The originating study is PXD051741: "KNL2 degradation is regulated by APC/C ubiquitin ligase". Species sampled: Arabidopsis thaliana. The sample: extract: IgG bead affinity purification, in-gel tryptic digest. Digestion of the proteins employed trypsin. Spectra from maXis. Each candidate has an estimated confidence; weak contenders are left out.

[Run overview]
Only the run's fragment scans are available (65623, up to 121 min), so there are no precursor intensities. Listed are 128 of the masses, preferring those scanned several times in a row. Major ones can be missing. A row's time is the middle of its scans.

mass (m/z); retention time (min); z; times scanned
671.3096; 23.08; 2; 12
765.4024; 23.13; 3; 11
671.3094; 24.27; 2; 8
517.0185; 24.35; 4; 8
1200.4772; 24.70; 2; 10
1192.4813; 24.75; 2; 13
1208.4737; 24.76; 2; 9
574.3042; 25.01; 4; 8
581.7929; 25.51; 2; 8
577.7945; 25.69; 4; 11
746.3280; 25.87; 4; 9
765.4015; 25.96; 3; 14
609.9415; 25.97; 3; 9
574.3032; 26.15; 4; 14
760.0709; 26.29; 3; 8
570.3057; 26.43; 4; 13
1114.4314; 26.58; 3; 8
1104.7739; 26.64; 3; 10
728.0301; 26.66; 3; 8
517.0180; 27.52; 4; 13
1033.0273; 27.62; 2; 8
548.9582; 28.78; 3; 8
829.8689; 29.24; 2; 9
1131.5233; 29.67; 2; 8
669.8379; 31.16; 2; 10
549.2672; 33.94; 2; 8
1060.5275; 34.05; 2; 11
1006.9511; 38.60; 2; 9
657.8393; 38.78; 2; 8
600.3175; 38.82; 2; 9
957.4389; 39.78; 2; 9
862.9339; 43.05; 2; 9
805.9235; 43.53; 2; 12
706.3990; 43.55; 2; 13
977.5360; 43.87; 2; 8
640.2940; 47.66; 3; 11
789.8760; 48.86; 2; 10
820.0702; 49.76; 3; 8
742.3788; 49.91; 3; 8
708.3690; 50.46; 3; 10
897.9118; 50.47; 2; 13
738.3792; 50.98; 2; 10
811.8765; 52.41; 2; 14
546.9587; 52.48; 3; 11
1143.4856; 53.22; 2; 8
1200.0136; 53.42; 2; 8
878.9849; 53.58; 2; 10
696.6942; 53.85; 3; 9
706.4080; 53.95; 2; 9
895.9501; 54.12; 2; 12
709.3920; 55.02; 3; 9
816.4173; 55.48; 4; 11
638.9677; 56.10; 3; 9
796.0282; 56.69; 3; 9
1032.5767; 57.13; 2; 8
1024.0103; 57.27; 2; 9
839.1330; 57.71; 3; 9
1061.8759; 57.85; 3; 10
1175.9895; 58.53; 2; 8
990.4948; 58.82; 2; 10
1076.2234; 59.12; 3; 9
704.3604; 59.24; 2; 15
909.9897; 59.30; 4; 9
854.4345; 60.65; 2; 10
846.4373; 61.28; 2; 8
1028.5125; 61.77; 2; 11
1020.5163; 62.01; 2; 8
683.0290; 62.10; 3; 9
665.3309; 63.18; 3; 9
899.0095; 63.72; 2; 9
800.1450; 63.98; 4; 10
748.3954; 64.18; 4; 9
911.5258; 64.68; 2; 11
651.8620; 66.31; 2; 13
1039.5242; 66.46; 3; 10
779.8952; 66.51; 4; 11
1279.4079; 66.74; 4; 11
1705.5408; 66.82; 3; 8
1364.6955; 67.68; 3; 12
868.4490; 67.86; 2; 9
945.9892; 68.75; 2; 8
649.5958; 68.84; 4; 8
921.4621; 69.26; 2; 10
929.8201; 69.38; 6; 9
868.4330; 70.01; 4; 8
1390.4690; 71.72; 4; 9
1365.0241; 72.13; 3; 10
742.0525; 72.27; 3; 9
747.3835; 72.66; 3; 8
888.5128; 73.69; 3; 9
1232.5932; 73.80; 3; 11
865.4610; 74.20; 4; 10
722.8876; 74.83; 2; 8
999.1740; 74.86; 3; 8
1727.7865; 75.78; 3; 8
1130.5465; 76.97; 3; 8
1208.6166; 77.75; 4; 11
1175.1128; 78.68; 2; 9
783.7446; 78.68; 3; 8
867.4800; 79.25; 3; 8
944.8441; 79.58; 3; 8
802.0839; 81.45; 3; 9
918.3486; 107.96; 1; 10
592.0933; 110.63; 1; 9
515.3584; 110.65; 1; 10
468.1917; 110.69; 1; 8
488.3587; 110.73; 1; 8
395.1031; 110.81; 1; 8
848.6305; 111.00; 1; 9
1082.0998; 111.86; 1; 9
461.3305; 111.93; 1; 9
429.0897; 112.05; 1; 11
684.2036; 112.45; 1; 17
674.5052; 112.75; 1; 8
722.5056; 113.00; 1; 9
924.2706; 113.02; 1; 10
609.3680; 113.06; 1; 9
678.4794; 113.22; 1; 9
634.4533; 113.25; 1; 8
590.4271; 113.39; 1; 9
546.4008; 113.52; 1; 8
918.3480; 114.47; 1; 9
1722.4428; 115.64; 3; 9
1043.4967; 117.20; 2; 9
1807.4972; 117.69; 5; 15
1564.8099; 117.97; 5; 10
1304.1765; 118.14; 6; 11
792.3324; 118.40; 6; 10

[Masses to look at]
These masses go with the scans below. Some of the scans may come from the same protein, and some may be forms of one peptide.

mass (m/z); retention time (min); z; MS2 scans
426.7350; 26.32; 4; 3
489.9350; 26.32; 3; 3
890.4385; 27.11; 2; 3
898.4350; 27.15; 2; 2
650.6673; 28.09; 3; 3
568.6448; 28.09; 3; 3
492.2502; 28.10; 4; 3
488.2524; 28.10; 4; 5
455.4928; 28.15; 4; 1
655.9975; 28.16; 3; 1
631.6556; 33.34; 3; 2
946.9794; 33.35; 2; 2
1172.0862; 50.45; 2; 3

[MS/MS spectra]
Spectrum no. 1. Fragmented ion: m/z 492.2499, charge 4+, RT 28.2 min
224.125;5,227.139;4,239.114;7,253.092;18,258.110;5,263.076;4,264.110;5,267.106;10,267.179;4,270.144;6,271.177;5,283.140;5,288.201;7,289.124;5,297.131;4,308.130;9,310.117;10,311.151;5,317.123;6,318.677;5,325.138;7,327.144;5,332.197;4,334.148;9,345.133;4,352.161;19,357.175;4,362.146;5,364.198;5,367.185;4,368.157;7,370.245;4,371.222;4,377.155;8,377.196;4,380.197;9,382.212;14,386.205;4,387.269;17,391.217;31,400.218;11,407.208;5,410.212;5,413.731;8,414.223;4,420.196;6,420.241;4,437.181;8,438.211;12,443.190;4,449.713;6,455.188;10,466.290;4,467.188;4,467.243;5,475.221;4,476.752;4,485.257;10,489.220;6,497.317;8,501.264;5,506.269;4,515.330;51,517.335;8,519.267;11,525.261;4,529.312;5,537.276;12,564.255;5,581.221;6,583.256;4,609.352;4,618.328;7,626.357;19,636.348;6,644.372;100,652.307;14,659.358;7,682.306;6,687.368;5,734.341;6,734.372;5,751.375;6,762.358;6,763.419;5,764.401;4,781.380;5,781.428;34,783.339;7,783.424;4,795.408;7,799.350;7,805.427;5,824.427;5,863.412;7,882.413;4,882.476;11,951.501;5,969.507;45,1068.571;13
Peak assignments: 288.201: y(2) +LR, 387.269: y(3) +V, 515.330: y(4) +Q, 644.372: y(5) +E, 781.428: y(6) +H, 391.217: y(6)(2+), 882.476: y(7) +T, 969.507: y(8) +S, 485.257: y(8)(2+), 1068.571: y(9) +V, 449.713: b(8)(2+), 271.177: y(2)-NH3, 370.245: y(3)-NH3, 497.317: y(4)-H2O, 626.357: y(5)-H2O, 763.419: y(6)-H2O, 764.401: y(6)-NH3, 382.212: y(6)-H2O(2+), 951.501: y(8)-H2O, 239.114: internal-TH, 253.092: internal-HD, 258.110: internal-EQ, 267.106: internal-HE, 352.161: internal-DVH, 357.175: internal-EQV, 368.157: internal-THE, 400.218: internal-DGKV, 438.211: internal-HDGK, 455.188: internal-STHE, 467.188: internal-DVHD
Peptide: M[Oxidation]DVHDGKVVSTHEQVLR (confident, 98%)
From: Keratin, type I cytoskeletal 14 (KRT14, P02533, Homo sapiens) (or a close relative), a common contaminant

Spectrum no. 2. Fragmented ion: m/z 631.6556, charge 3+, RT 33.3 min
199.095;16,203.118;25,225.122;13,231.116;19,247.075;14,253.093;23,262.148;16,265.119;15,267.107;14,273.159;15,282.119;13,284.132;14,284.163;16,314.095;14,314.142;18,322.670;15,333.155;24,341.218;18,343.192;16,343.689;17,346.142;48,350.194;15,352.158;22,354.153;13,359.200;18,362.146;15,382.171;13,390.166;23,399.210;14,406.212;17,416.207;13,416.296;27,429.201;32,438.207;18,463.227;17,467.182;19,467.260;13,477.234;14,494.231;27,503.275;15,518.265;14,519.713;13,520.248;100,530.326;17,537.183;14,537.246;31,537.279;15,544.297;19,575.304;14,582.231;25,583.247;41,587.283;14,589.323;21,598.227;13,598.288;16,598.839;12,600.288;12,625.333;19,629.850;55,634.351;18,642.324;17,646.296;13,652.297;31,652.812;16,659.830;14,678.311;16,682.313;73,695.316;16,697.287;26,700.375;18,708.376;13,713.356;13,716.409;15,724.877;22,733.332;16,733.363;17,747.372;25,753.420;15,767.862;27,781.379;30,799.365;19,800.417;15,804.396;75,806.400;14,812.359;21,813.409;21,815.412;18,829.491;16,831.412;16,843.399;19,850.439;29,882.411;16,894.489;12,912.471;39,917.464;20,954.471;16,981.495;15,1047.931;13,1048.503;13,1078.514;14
Peak assignments: 625.333: y(5), 813.409: y(7) +ST, 912.471: y(8) +V, 598.839: y(11)(2+) +GKV, 724.877: y(13)(2+) +HD, 231.116: b(2) +VM, 346.142: b(3) +D, 697.287: b(6) +VHD, 882.411: b(8) +GK, 981.495: b(9) +V, 767.862: b(14)(2+), 341.218: y(3)-H2O, 708.376: y(6)-H2O, 203.118: a(2)
Peptide: VMDVHDGKVVSTHEQVL (fairly confident, 85%)
From: Keratin, type I cytoskeletal 14 (KRT14, P02533, Homo sapiens) (or a close relative), a common contaminant

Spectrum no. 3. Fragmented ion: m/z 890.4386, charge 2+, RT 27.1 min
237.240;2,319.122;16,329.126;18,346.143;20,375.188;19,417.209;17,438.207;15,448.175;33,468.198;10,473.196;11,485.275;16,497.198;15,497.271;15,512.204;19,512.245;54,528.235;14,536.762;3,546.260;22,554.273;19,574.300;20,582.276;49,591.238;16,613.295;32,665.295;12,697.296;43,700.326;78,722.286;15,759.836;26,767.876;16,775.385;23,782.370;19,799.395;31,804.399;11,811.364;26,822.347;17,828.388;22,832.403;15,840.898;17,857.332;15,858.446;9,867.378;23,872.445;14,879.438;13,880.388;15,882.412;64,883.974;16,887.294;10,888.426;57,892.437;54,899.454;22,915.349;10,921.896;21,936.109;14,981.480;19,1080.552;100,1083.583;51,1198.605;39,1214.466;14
Relative to scan 2, the neutral mass is about 113.08 Da lighter. Recurring here: that scan's b(3), b(6), b(8), b(9) and b(14)(2+). Moved by the same mass: that scan's y(5) to 512.245 (y(4) here), y(7) to 700.326 (y(6) here), y(8) to 799.395 (y(7) here).
Peak assignments: 375.188: y(3) +EQV, 512.245: y(4) +H, 613.295: y(5) +T, 700.326: y(6) +S, 799.395: y(7) +V, 1083.583: y(10) +GKV, 1198.605: y(11) +D, 775.385: y(14)(2+) +DVH, 840.898: y(15)(2+) +M, 346.143: b(3) +VMD, 582.276: b(5) +VH, 697.296: b(6) +D, 882.412: b(8) +GK, 981.480: b(9) +V, 1080.552: b(10) +V, 767.876: b(14)(2+), 782.370: y(7)-NH3, 554.273: a(5), 438.207: internal-HDGK
Peptide: VMDVHDGKVVSTHEQV (confident, 99%)
From: Keratin, type I cytoskeletal 14 (KRT14, P02533, Homo sapiens) (or a close relative), a common contaminant

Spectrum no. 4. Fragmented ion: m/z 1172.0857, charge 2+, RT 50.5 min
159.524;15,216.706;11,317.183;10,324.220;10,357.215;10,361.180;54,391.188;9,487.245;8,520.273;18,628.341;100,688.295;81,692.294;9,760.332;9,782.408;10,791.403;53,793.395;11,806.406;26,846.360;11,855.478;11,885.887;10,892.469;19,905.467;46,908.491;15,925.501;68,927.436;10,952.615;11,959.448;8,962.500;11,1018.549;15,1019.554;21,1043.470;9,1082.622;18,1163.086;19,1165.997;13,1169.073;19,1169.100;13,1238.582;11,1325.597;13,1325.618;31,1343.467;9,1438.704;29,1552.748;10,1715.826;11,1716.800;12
Peak assignments: 361.180: y(3) +ADR, 628.341: y(6) +PGI, 1238.582: y(12), 1325.618: y(13) +S, 1438.704: y(14) +L, 357.215: b(3) +KDL, 520.273: b(4) +Y, 1163.086: prec-NH3(2+)
Peptide: KDLYGN[Deamidated]IVLSGGTTM[Oxidation]FPGIADR at M+1 (leaning, 80%)
From: Actin-11 (ACT11, P53496) (or a close relative), if the peptide is right

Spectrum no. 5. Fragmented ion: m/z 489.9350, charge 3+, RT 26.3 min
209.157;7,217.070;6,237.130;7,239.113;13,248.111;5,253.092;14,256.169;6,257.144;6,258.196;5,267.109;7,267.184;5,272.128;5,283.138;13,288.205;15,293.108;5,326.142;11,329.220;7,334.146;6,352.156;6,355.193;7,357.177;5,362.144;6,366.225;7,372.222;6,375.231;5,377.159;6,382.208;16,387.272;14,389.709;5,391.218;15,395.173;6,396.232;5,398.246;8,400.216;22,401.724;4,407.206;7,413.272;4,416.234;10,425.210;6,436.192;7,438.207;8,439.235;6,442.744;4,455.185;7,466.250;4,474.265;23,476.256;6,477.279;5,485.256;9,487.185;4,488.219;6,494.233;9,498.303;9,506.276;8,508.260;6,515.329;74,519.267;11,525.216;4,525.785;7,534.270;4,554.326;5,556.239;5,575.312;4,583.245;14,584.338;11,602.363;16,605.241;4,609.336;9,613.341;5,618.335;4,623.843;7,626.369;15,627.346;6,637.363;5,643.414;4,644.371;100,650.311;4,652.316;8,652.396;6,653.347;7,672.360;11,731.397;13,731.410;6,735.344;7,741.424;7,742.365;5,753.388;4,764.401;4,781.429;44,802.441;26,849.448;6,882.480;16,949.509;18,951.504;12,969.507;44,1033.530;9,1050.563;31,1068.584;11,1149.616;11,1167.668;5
Relative to scan 1, this peptide measures about 498.19 Da lighter. Shared peaks include scan 1's y(4), y(5), y(6), y(6)(2+), y(7), y(8), y(8)(2+) and y(9).
Peak assignments: 288.205: y(2) +LR, 387.272: y(3) +V, 515.329: y(4) +Q, 644.371: y(5) +E, 781.429: y(6) +H, 391.218: y(6)(2+), 882.480: y(7) +T, 969.507: y(8) +S, 485.256: y(8)(2+), 1068.584: y(9) +V, 1167.668: y(10) +V, 584.338: y(10)(2+), 400.216: b(4), 498.303: y(4)-NH3, 626.369: y(5)-H2O, 627.346: y(5)-NH3, 764.401: y(6)-NH3, 951.504: y(8)-H2O, 476.256: y(8)-H2O(2+), 1050.563: y(9)-H2O, 525.785: y(9)-H2O(2+), 1149.616: y(10)-H2O, 575.312: y(10)-H2O(2+), 283.138: b(3)-H2O, 382.208: b(4)-H2O, 372.222: a(4), 239.113: internal-TH, 267.109: internal-HE, 357.177: internal-EQV, 455.185: internal-STHE, 494.233: internal-HEQV
Peptide: DGKVVSTHEQVLR (confident, 99%)
From: Keratin, type I cytoskeletal 14 (KRT14, P02533, Homo sapiens) (or a close relative), a common contaminant

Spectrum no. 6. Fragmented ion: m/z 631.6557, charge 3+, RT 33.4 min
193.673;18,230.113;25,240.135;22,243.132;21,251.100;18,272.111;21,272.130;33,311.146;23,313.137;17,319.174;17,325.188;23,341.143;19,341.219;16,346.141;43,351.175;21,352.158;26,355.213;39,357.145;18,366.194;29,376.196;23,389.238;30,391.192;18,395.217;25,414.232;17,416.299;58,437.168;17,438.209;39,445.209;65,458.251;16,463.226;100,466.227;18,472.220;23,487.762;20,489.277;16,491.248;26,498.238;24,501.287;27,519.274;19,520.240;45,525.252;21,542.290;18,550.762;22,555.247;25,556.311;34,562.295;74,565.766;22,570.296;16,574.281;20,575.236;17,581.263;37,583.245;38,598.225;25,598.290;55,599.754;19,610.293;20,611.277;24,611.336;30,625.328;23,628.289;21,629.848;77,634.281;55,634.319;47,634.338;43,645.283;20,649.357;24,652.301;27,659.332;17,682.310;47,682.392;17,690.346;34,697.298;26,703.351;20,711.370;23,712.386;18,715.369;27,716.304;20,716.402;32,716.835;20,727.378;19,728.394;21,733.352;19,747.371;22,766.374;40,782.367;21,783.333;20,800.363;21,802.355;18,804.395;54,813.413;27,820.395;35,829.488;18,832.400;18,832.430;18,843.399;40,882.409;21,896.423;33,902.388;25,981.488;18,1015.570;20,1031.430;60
Same precursor as scan 2 and at about the same time. Shared peaks include scan 2's b(3), b(6), b(8), b(9), y(5) and y(7).
Peak assignments: 625.328: y(5), 813.413: y(7) +ST, 346.141: b(3) +VMD, 445.209: b(4) +V, 697.298: b(6) +HD, 882.409: b(8) +GK, 981.488: b(9) +V, 491.248: b(9)(2+), 703.351: b(13)(2+), 341.219: y(3)-H2O
Peptide: VMDVHDGKVVSTHEQVL (tentative, 60%)
From: Keratin, type I cytoskeletal 14 (KRT14, P02533, Homo sapiens) (or a close relative), a common contaminant, if the peptide is right

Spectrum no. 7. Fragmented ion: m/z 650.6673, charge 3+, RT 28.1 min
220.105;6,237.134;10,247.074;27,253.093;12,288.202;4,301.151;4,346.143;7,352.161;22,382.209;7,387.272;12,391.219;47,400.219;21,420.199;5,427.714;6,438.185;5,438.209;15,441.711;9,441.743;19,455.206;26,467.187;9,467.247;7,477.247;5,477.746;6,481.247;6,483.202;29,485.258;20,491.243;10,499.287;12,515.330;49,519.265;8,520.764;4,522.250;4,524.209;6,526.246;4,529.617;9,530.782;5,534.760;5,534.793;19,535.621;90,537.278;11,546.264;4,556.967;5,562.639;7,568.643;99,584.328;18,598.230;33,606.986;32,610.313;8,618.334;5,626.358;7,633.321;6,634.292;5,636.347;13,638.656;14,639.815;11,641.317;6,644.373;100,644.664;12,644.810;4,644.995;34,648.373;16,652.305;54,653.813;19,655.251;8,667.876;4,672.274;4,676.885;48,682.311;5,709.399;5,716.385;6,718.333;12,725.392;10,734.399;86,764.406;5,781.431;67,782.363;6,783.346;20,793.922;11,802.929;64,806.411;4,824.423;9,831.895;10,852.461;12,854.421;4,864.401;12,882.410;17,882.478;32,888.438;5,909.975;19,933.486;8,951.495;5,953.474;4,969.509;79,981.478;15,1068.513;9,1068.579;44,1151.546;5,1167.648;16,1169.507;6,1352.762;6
Relative to scan 1, the neutral mass is about 15.99 Da lighter. The peaks in common include that scan's y(4), y(5), y(6), y(6)(2+), y(7), y(8), y(8)(2+) and y(9). Shifted by that mass, divided by the ion's charge: scan 1's b(8)(2+) to 441.711.
Peak assignments: 288.202: y(2) +LR, 387.272: y(3) +V, 515.330: y(4) +Q, 644.373: y(5) +E, 781.431: y(6) +H, 391.219: y(6)(2+), 882.478: y(7) +T, 441.743: y(7)(2+), 969.509: y(8) +S, 485.258: y(8)(2+), 1068.579: y(9) +V, 534.793: y(9)(2+), 1167.648: y(10) +V, 584.328: y(10)(2+), 648.373: y(11)(2+) +K, 1352.762: y(12) +G, 676.885: y(12)(2+), 734.399: y(13)(2+) +D, 802.929: y(14)(2+) +H, 535.621: y(14)(3+), 852.461: y(15)(2+) +V, 568.643: y(15)(3+), 909.975: y(16)(2+) +D, 606.986: y(16)(3+), 247.074: b(2) +MD, 346.143: b(3) +V, 483.202: b(4) +H, 598.230: b(5) +D, 655.251: b(6) +G, 783.346: b(7) +K, 882.410: b(8) +V, 441.711: b(8)(2+), 981.478: b(9) +V, 491.243: b(9)(2+), 1068.513: b(10) +S, 534.760: b(10)(2+), 653.813: b(12)(2+) +TH, 718.333: b(13)(2+) +E, 782.363: b(14)(2+) +Q, 831.895: b(15)(2+) +V, 888.438: b(16)(2+) +L, 626.358: y(5)-H2O, 764.406: y(6)-NH3, 382.209: y(6)-H2O(2+), 951.495: y(8)-H2O, 667.876: y(12)-H2O(2+), 725.392: y(13)-H2O(2+), 793.922: y(14)-H2O(2+), 864.401: b(8)-H2O, 526.246: b(10)-NH3(2+), 1151.546: b(11)-H2O, 644.810: b(12)-H2O(2+), 455.206: a(4), 854.421: a(8), 644.664: prec-H2O(3+), 644.995: prec-NH3(3+), 237.134: internal-VH, 253.093: internal-HD, 301.151: internal-DGK, 352.161: internal-DVH, 400.219: internal-DGKV, 438.209: internal-HDGK, 467.187: internal-DVHD
Peptide: MDVHDGKVVSTHEQVLR (confident, 99%)
From: Keratin, type I cytoskeletal 14 (KRT14, P02533, Homo sapiens) (or a close relative), a common contaminant

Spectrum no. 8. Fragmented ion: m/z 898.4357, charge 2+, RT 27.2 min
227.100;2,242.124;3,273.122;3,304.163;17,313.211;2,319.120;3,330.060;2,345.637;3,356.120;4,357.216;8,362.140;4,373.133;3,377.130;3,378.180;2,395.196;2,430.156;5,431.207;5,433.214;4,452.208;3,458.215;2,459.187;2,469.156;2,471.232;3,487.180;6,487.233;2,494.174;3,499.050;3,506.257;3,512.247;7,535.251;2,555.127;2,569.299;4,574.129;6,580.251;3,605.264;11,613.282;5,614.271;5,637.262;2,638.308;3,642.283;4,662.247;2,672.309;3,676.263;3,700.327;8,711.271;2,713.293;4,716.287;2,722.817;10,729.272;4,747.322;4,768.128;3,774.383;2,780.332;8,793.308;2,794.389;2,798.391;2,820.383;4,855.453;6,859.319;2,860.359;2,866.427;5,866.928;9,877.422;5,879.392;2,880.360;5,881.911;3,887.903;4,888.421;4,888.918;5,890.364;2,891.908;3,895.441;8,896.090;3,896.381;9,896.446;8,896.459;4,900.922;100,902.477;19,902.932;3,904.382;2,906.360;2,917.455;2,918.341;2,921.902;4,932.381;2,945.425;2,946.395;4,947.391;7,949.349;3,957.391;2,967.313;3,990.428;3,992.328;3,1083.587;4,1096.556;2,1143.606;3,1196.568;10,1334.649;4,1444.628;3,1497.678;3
Peak assignments: 512.247: y(4), 613.282: y(5) +T, 700.327: y(6) +S, 1083.587: y(10), 362.140: b(3) +VM[Oxidation]D, 713.293: b(6) +VHD, 1096.556: b(10), 580.251: b(5)-H2O
Peptide: VM[Oxidation]DVHDGKVVSTHEQV (tentative, 50%)
From: Keratin, type I cytoskeletal 14 (KRT14, P02533, Homo sapiens) (or a close relative), a common contaminant, if the peptide is right

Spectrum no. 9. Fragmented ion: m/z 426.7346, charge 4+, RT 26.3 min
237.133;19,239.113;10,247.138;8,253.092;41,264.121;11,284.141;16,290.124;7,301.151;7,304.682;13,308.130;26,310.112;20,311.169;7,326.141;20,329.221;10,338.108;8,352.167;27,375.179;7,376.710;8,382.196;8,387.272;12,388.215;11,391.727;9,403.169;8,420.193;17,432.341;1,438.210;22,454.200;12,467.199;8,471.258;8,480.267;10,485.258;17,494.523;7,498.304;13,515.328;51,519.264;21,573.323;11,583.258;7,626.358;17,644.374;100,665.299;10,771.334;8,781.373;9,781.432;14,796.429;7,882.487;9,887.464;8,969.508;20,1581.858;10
Relative to scan 5, the neutral mass is about 236.13 Da heavier. Recurring here: that scan's y(3), y(4), y(5), y(6), y(7), y(8) and y(8)(2+).
Peak assignments: 387.272: y(3) +VLR, 515.328: y(4) +Q, 644.374: y(5) +E, 781.432: y(6) +H, 882.487: y(7) +T, 969.508: y(8) +S, 485.258: y(8)(2+), 237.133: b(2) +VH, 352.167: b(3) +D, 498.304: y(4)-NH3, 626.358: y(5)-H2O, 519.264: b(5)-H2O, 239.113: internal-TH, 253.092: internal-HD, 301.151: internal-DGK, 310.112: internal-HDG, 438.210: internal-HDGK
Peptide: VHDGKVVSTHEQVLR (confident, 99%)
From: Keratin, type I cytoskeletal 14 (KRT14, P02533, Homo sapiens) (or a close relative), a common contaminant

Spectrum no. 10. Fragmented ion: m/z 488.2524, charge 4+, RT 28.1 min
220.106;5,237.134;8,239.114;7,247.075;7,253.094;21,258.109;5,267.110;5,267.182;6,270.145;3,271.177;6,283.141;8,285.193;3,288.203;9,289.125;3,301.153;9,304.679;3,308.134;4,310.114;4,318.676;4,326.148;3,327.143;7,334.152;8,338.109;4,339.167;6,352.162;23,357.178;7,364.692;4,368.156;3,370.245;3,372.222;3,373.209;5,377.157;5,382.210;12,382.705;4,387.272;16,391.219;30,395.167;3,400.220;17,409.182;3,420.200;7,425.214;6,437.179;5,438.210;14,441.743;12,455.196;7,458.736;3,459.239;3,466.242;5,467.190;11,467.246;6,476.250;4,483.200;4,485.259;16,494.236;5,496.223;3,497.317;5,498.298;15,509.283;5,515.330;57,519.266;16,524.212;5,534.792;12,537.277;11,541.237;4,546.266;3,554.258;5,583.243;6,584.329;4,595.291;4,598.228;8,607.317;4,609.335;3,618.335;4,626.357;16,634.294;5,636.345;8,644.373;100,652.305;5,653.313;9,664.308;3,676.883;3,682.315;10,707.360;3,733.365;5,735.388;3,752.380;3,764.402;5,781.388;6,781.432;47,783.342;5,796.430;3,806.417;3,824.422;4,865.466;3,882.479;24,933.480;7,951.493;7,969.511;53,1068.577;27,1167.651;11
Same neutral mass as scan 7, in a different charge state and at about the same time. Recurring here: that scan's y(7)(2+), y(8), y(8)(2+), y(9), y(9)(2+), y(10), y(10)(2+) and y(12)(2+).
Peak assignments: 288.203: y(2) +LR, 387.272: y(3) +V, 515.330: y(4) +Q, 644.373: y(5) +E, 781.432: y(6) +H, 391.219: y(6)(2+), 882.479: y(7) +T, 441.743: y(7)(2+), 969.511: y(8) +S, 485.259: y(8)(2+), 1068.577: y(9) +V, 534.792: y(9)(2+), 1167.651: y(10) +V, 584.329: y(10)(2+), 676.883: y(12)(2+) +GK, 247.075: b(2) +MD, 483.200: b(4) +VH, 598.228: b(5) +D, 783.342: b(7) +GK, 271.177: y(2)-NH3, 370.245: y(3)-NH3, 497.317: y(4)-H2O, 498.298: y(4)-NH3, 626.357: y(5)-H2O, 764.402: y(6)-NH3, 382.210: y(6)-H2O(2+), 382.705: y(6)-NH3(2+), 951.493: y(8)-H2O, 476.250: y(8)-H2O(2+), 237.134: internal-VH, 239.114: internal-TH, 253.094: internal-HD, 258.109: internal-EQ, 267.110: internal-HE, 285.193: internal-GKV, 301.153: internal-DGK, 308.134: internal-STH-H2O, 310.114: internal-HDG, 326.148: internal-STH, 339.167: internal-EQV-H2O, 352.162: internal-DVH, 357.178: internal-EQV, 368.156: internal-THE, 377.157: internal-HEQ-H2O, 395.167: internal-HEQ, 400.220: internal-DGKV, 409.182: internal-VHDG, 425.214: internal-VSTH, 438.210: internal-HDGK, 467.190: internal-DVHD, 494.236: internal-HEQV
Peptide: MDVHDGKVVSTHEQVLR (confident, 99%)
From: Keratin, type I cytoskeletal 14 (KRT14, P02533, Homo sapiens) (or a close relative), a common contaminant

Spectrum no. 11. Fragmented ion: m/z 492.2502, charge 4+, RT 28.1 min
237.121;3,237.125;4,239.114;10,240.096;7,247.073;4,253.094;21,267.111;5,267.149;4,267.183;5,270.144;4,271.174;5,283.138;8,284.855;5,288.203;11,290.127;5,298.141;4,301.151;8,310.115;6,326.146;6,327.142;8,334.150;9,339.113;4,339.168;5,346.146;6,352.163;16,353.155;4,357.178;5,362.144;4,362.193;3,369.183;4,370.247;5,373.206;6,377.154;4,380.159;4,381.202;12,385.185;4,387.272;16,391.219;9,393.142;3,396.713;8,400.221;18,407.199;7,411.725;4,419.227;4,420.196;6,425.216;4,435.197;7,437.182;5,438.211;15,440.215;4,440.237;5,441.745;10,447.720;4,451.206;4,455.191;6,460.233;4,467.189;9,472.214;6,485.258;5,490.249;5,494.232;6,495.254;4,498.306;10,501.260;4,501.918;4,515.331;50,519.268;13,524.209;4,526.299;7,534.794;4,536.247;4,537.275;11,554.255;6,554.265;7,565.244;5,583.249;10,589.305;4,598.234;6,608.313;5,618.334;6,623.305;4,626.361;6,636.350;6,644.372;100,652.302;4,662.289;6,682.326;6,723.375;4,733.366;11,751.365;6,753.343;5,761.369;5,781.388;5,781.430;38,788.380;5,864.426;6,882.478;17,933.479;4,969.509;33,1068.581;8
Same precursor as scan 1 and at about the same time. Shared peaks include scan 1's y(4), y(5), y(6), y(6)(2+), y(7), y(8), y(8)(2+) and y(9).
Peak assignments: 288.203: y(2) +LR, 387.272: y(3) +V, 515.331: y(4) +Q, 644.372: y(5) +E, 781.430: y(6) +H, 391.219: y(6)(2+), 882.478: y(7) +T, 441.745: y(7)(2+), 969.509: y(8) +S, 485.258: y(8)(2+), 1068.581: y(9) +V, 534.794: y(9)(2+), 271.174: y(2)-NH3, 370.247: y(3)-NH3, 498.306: y(4)-NH3, 626.361: y(5)-H2O, 298.141: b(3)-CH4SO, 435.197: b(4)-CH4SO, 933.479: b(9)-CH4SO, 301.151: internal-DGK, 310.115: internal-HDG, 326.146: internal-STH, 339.168: internal-EQV-H2O, 352.163: internal-DVH, 357.178: internal-EQV, 400.221: internal-DGKV, 425.216: internal-VSTH, 438.211: internal-HDGK, 455.191: internal-STHE, 467.189: internal-DVHD, 494.232: internal-HEQV
Peptide: M[Oxidation]DVHDGKVVSTHEQVLR (fairly confident, 95%)
From: Keratin, type I cytoskeletal 14 (KRT14, P02533, Homo sapiens) (or a close relative), a common contaminant

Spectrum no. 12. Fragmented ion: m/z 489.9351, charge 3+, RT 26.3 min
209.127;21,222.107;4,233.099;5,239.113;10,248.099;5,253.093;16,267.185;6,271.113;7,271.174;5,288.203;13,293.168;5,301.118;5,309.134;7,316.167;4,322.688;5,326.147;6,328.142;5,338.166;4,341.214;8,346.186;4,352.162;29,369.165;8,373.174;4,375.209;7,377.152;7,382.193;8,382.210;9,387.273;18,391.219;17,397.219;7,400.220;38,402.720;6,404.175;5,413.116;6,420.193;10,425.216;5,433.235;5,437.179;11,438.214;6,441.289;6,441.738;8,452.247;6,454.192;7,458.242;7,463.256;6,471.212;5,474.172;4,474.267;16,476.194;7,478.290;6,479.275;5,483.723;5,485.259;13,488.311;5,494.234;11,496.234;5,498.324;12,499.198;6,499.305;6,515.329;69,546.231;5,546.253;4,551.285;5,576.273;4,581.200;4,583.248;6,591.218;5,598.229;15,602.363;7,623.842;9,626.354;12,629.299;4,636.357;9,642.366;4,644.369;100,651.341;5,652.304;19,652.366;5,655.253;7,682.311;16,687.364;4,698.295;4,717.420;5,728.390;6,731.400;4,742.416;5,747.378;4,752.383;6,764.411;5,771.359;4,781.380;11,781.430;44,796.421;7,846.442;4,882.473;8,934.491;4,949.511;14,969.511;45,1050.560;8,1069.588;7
The same precursor as scan 5 and at about the same time. The peaks in common include that scan's y(3), y(4), y(5), y(6), y(6)(2+), y(7), y(8) and y(8)(2+).
Peak assignments: 288.203: y(2) +LR, 387.273: y(3) +V, 515.329: y(4) +Q, 644.369: y(5) +E, 322.688: y(5)(2+), 781.430: y(6) +H, 391.219: y(6)(2+), 882.473: y(7) +T, 441.738: y(7)(2+), 969.511: y(8) +S, 485.259: y(8)(2+), 400.220: b(4), 687.364: b(7) +VST, 271.174: y(2)-NH3, 626.354: y(5)-H2O, 764.411: y(6)-NH3, 433.235: y(7)-NH3(2+), 1050.560: y(9)-H2O, 382.210: b(4)-H2O, 239.113: internal-TH, 326.147: internal-STH, 425.216: internal-VSTH, 494.234: internal-HEQV
Peptide: DGKVVSTHEQVLR (confident, 99%)
From: Keratin, type I cytoskeletal 14 (KRT14, P02533, Homo sapiens) (or a close relative), a common contaminant

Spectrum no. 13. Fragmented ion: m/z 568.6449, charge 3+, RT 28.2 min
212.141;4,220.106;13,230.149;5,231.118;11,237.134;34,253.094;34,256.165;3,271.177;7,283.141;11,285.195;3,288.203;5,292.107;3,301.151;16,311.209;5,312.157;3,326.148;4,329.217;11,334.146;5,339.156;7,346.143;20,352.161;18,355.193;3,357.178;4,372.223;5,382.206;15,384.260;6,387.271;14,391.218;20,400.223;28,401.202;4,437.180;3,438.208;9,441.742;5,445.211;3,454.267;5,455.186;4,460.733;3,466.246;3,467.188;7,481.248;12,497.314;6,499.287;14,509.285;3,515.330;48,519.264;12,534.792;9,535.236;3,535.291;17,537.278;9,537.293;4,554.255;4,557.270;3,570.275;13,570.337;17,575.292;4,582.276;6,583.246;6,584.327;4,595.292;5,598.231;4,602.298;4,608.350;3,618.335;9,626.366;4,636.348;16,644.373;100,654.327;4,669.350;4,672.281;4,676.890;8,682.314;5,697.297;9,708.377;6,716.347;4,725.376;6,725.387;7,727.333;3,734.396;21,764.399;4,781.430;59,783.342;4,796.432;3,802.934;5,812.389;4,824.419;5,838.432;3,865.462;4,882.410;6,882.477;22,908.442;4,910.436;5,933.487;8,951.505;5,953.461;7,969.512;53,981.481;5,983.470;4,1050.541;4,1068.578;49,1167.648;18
The same neutral mass as scan 9, in a different charge state, but 2 min later. Recurring here: that scan's b(2), b(3), y(3), y(4), y(5), y(6), y(7) and y(8).
Peak assignments: 288.203: y(2) +LR, 387.271: y(3) +V, 515.330: y(4) +Q, 644.373: y(5) +E, 781.430: y(6) +H, 391.218: y(6)(2+), 882.477: y(7) +T, 441.742: y(7)(2+), 969.512: y(8) +S, 1068.578: y(9) +V, 534.792: y(9)(2+), 1167.648: y(10) +V, 584.327: y(10)(2+), 676.890: y(12)(2+) +GK, 734.396: y(13)(2+) +D, 802.934: y(14)(2+) +H, 237.134: b(2) +VH, 352.161: b(3) +D, 537.278: b(5) +GK, 636.348: b(6) +V, 271.177: y(2)-NH3, 626.366: y(5)-H2O, 764.399: y(6)-NH3, 951.505: y(8)-H2O, 725.387: y(13)-H2O(2+), 519.264: b(5)-H2O, 618.335: b(6)-H2O, 509.285: a(5), 608.350: a(6), 253.094: internal-HD, 301.151: internal-DGK, 326.148: internal-STH, 357.178: internal-EQV, 384.260: internal-GKVV, 438.208: internal-HDGK, 455.186: internal-STHE
Peptide: VHDGKVVSTHEQVLR (confident, 99%)
From: Keratin, type I cytoskeletal 14 (KRT14, P02533, Homo sapiens) (or a close relative), a common contaminant

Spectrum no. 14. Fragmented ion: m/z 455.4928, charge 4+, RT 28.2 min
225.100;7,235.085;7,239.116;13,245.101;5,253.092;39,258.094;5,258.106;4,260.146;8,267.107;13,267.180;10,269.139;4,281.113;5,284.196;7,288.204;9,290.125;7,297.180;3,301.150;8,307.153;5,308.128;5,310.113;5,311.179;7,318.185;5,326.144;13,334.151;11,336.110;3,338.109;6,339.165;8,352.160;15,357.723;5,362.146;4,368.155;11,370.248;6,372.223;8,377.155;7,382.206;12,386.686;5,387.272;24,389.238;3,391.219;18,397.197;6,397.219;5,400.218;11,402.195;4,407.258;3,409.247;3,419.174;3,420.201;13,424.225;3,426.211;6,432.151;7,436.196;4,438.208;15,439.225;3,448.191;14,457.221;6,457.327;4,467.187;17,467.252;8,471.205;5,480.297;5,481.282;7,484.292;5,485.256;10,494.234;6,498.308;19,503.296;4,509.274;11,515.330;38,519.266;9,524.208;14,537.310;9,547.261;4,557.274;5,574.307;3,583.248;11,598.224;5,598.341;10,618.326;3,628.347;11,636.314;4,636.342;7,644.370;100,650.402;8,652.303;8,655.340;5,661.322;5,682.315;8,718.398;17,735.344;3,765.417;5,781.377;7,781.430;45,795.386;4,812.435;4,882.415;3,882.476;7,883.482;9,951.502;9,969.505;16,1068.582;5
Relative to scan 13, the neutral mass is about 115.03 Da heavier. Recurring here: that scan's y(3), y(4), y(5), y(6), y(6)(2+), y(7), y(8) and y(9). Moved by the same mass: that scan's b(2) to 352.160 (b(3) here), b(3) to 467.187 (b(4) here), b(5) to 652.303 (b(6) here).
Peak assignments: 288.204: y(2) +LR, 387.272: y(3) +V, 515.330: y(4) +Q, 644.370: y(5) +E, 781.430: y(6) +H, 391.219: y(6)(2+), 882.476: y(7) +T, 969.505: y(8) +S, 485.256: y(8)(2+), 1068.582: y(9) +V, 352.160: b(3) +DVH, 467.187: b(4) +D, 524.208: b(5) +G, 652.303: b(6) +K, 370.248: y(3)-NH3, 498.308: y(4)-NH3, 951.502: y(8)-H2O, 334.151: b(3)-H2O, 301.150: internal-DGK, 310.113: internal-HDG, 326.144: internal-STH, 368.155: internal-THE, 400.218: internal-DGKV, 438.208: internal-HDGK, 494.234: internal-HEQV
Peptide: DVHDGKVVSTHEQVLR (confident, 98%)
From: Keratin, type I cytoskeletal 14 (KRT14, P02533, Homo sapiens) (or a close relative), a common contaminant

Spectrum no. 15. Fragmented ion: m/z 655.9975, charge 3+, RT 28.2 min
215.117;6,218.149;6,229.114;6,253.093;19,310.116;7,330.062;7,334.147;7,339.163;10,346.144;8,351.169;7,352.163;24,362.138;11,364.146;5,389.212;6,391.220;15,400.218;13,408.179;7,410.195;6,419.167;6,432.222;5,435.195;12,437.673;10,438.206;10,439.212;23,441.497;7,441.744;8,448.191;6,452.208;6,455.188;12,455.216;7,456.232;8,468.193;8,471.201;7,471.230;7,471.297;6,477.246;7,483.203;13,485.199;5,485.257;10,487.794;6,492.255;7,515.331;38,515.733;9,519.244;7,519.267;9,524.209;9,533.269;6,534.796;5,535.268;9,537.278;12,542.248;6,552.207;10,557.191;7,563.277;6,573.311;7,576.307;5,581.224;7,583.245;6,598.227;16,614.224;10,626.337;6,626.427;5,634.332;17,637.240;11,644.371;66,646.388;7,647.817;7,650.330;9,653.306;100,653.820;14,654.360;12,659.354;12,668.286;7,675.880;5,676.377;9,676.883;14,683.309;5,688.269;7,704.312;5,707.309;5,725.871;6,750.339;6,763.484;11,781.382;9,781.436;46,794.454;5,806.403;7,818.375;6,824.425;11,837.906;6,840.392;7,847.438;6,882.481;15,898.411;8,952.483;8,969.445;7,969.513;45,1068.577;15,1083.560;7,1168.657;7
Same neutral mass as scan 1, at another charge and at about the same time. The peaks in common include scan 1's y(4), y(5), y(6), y(6)(2+), y(7), y(8), y(8)(2+) and y(9).
Peak assignments: 515.331: y(4), 644.371: y(5) +E, 781.436: y(6) +H, 391.220: y(6)(2+), 882.481: y(7) +T, 441.744: y(7)(2+), 969.513: y(8) +S, 485.257: y(8)(2+), 1068.577: y(9) +V, 534.796: y(9)(2+), 676.883: y(12)(2+) +GKV, 362.138: b(3) +M[Oxidation]DV, 614.224: b(5) +HD, 898.411: b(8) +GKV, 952.483: y(8)-NH3, 653.306: b(12)-NH3(2+), 334.147: a(3), 650.330: prec-NH3(3+), 310.116: internal-HDG, 352.163: internal-DVH, 400.218: internal-DGKV, 455.188: internal-STHE
Peptide: M[Oxidation]DVHDGKVVSTHEQVLR (confident, 98%)
From: Keratin, type I cytoskeletal 14 (KRT14, P02533, Homo sapiens) (or a close relative), a common contaminant

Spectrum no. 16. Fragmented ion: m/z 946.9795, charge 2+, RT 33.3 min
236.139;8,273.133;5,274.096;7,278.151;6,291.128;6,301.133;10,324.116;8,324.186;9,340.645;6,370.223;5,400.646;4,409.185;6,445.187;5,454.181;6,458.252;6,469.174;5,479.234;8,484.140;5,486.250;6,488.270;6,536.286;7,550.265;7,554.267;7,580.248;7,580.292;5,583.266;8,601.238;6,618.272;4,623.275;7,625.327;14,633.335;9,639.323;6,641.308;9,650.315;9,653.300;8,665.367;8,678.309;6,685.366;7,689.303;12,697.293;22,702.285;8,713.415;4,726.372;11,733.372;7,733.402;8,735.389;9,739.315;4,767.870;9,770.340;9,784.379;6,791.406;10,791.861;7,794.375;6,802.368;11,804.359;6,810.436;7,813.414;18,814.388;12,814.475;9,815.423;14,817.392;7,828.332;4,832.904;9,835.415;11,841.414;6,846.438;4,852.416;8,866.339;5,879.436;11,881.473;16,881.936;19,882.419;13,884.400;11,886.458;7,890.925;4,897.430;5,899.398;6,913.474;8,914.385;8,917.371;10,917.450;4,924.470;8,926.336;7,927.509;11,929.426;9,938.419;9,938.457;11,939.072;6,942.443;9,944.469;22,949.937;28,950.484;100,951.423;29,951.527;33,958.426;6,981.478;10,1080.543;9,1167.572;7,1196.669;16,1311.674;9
The same neutral mass as scan 2, in a different charge state and at about the same time. Shared peaks include scan 2's b(6), b(8), b(9), b(14)(2+), y(5) and y(7).
Peak assignments: 488.270: y(4), 625.327: y(5) +H, 726.372: y(6) +T, 813.414: y(7) +S, 1196.669: y(11), 1311.674: y(12) +D, 897.430: y(16)(2+), 697.293: b(6), 882.419: b(8) +GK, 981.478: b(9) +V, 1080.543: b(10) +V, 1167.572: b(11) +S, 767.870: b(14)(2+) +THE, 938.457: prec-NH3(2+)
Peptide: VMDVHDGKVVSTHEQVL (confident, 99%)
From: Keratin, type I cytoskeletal 14 (KRT14, P02533, Homo sapiens) (or a close relative), a common contaminant

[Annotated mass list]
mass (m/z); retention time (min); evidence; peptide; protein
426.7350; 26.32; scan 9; VHDGKVVSTHEQVLR; KRT14 of Homo sapiens (or a close relative), a contaminant
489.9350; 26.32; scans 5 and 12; DGKVVSTHEQVLR; KRT14 of Homo sapiens (or a close relative), a contaminant
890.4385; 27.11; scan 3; VMDVHDGKVVSTHEQV; KRT14 of Homo sapiens (or a close relative), a contaminant
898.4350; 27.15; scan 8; VM[Oxidation]DVHDGKVVSTHEQV (only a guess); KRT14 of Homo sapiens (or a close relative), a contaminant, if the peptide is right
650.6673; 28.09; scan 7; MDVHDGKVVSTHEQVLR; KRT14 of Homo sapiens (or a close relative), a contaminant
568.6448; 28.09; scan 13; VHDGKVVSTHEQVLR; KRT14 of Homo sapiens (or a close relative), a contaminant
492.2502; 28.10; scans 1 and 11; M[Oxidation]DVHDGKVVSTHEQVLR; KRT14 of Homo sapiens (or a close relative), a contaminant
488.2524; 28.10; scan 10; MDVHDGKVVSTHEQVLR; KRT14 of Homo sapiens (or a close relative), a contaminant
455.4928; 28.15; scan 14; DVHDGKVVSTHEQVLR; KRT14 of Homo sapiens (or a close relative), a contaminant
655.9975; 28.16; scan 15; M[Oxidation]DVHDGKVVSTHEQVLR; KRT14 of Homo sapiens (or a close relative), a contaminant
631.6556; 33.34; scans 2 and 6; VMDVHDGKVVSTHEQVL; KRT14 of Homo sapiens (or a close relative), a contaminant
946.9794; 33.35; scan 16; VMDVHDGKVVSTHEQVL; KRT14 of Homo sapiens (or a close relative), a contaminant
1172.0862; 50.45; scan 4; KDLYGN[Deamidated]IVLSGGTTM[Oxidation]FPGIADR at M+1 (uncertain); ACT11 (or a close relative), if the peptide is right

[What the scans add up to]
- Scans 1, 2, 3, 5, 7, 9, 10, 11, 12, 13, 14, 15 and 16: 6 peptides of Keratin, type I cytoskeletal 14 (KRT14, P02533, Homo sapiens), a common contaminant. These scans cover residues 452-469 of its 472 residues. Scans 6 and 8 may belong here too.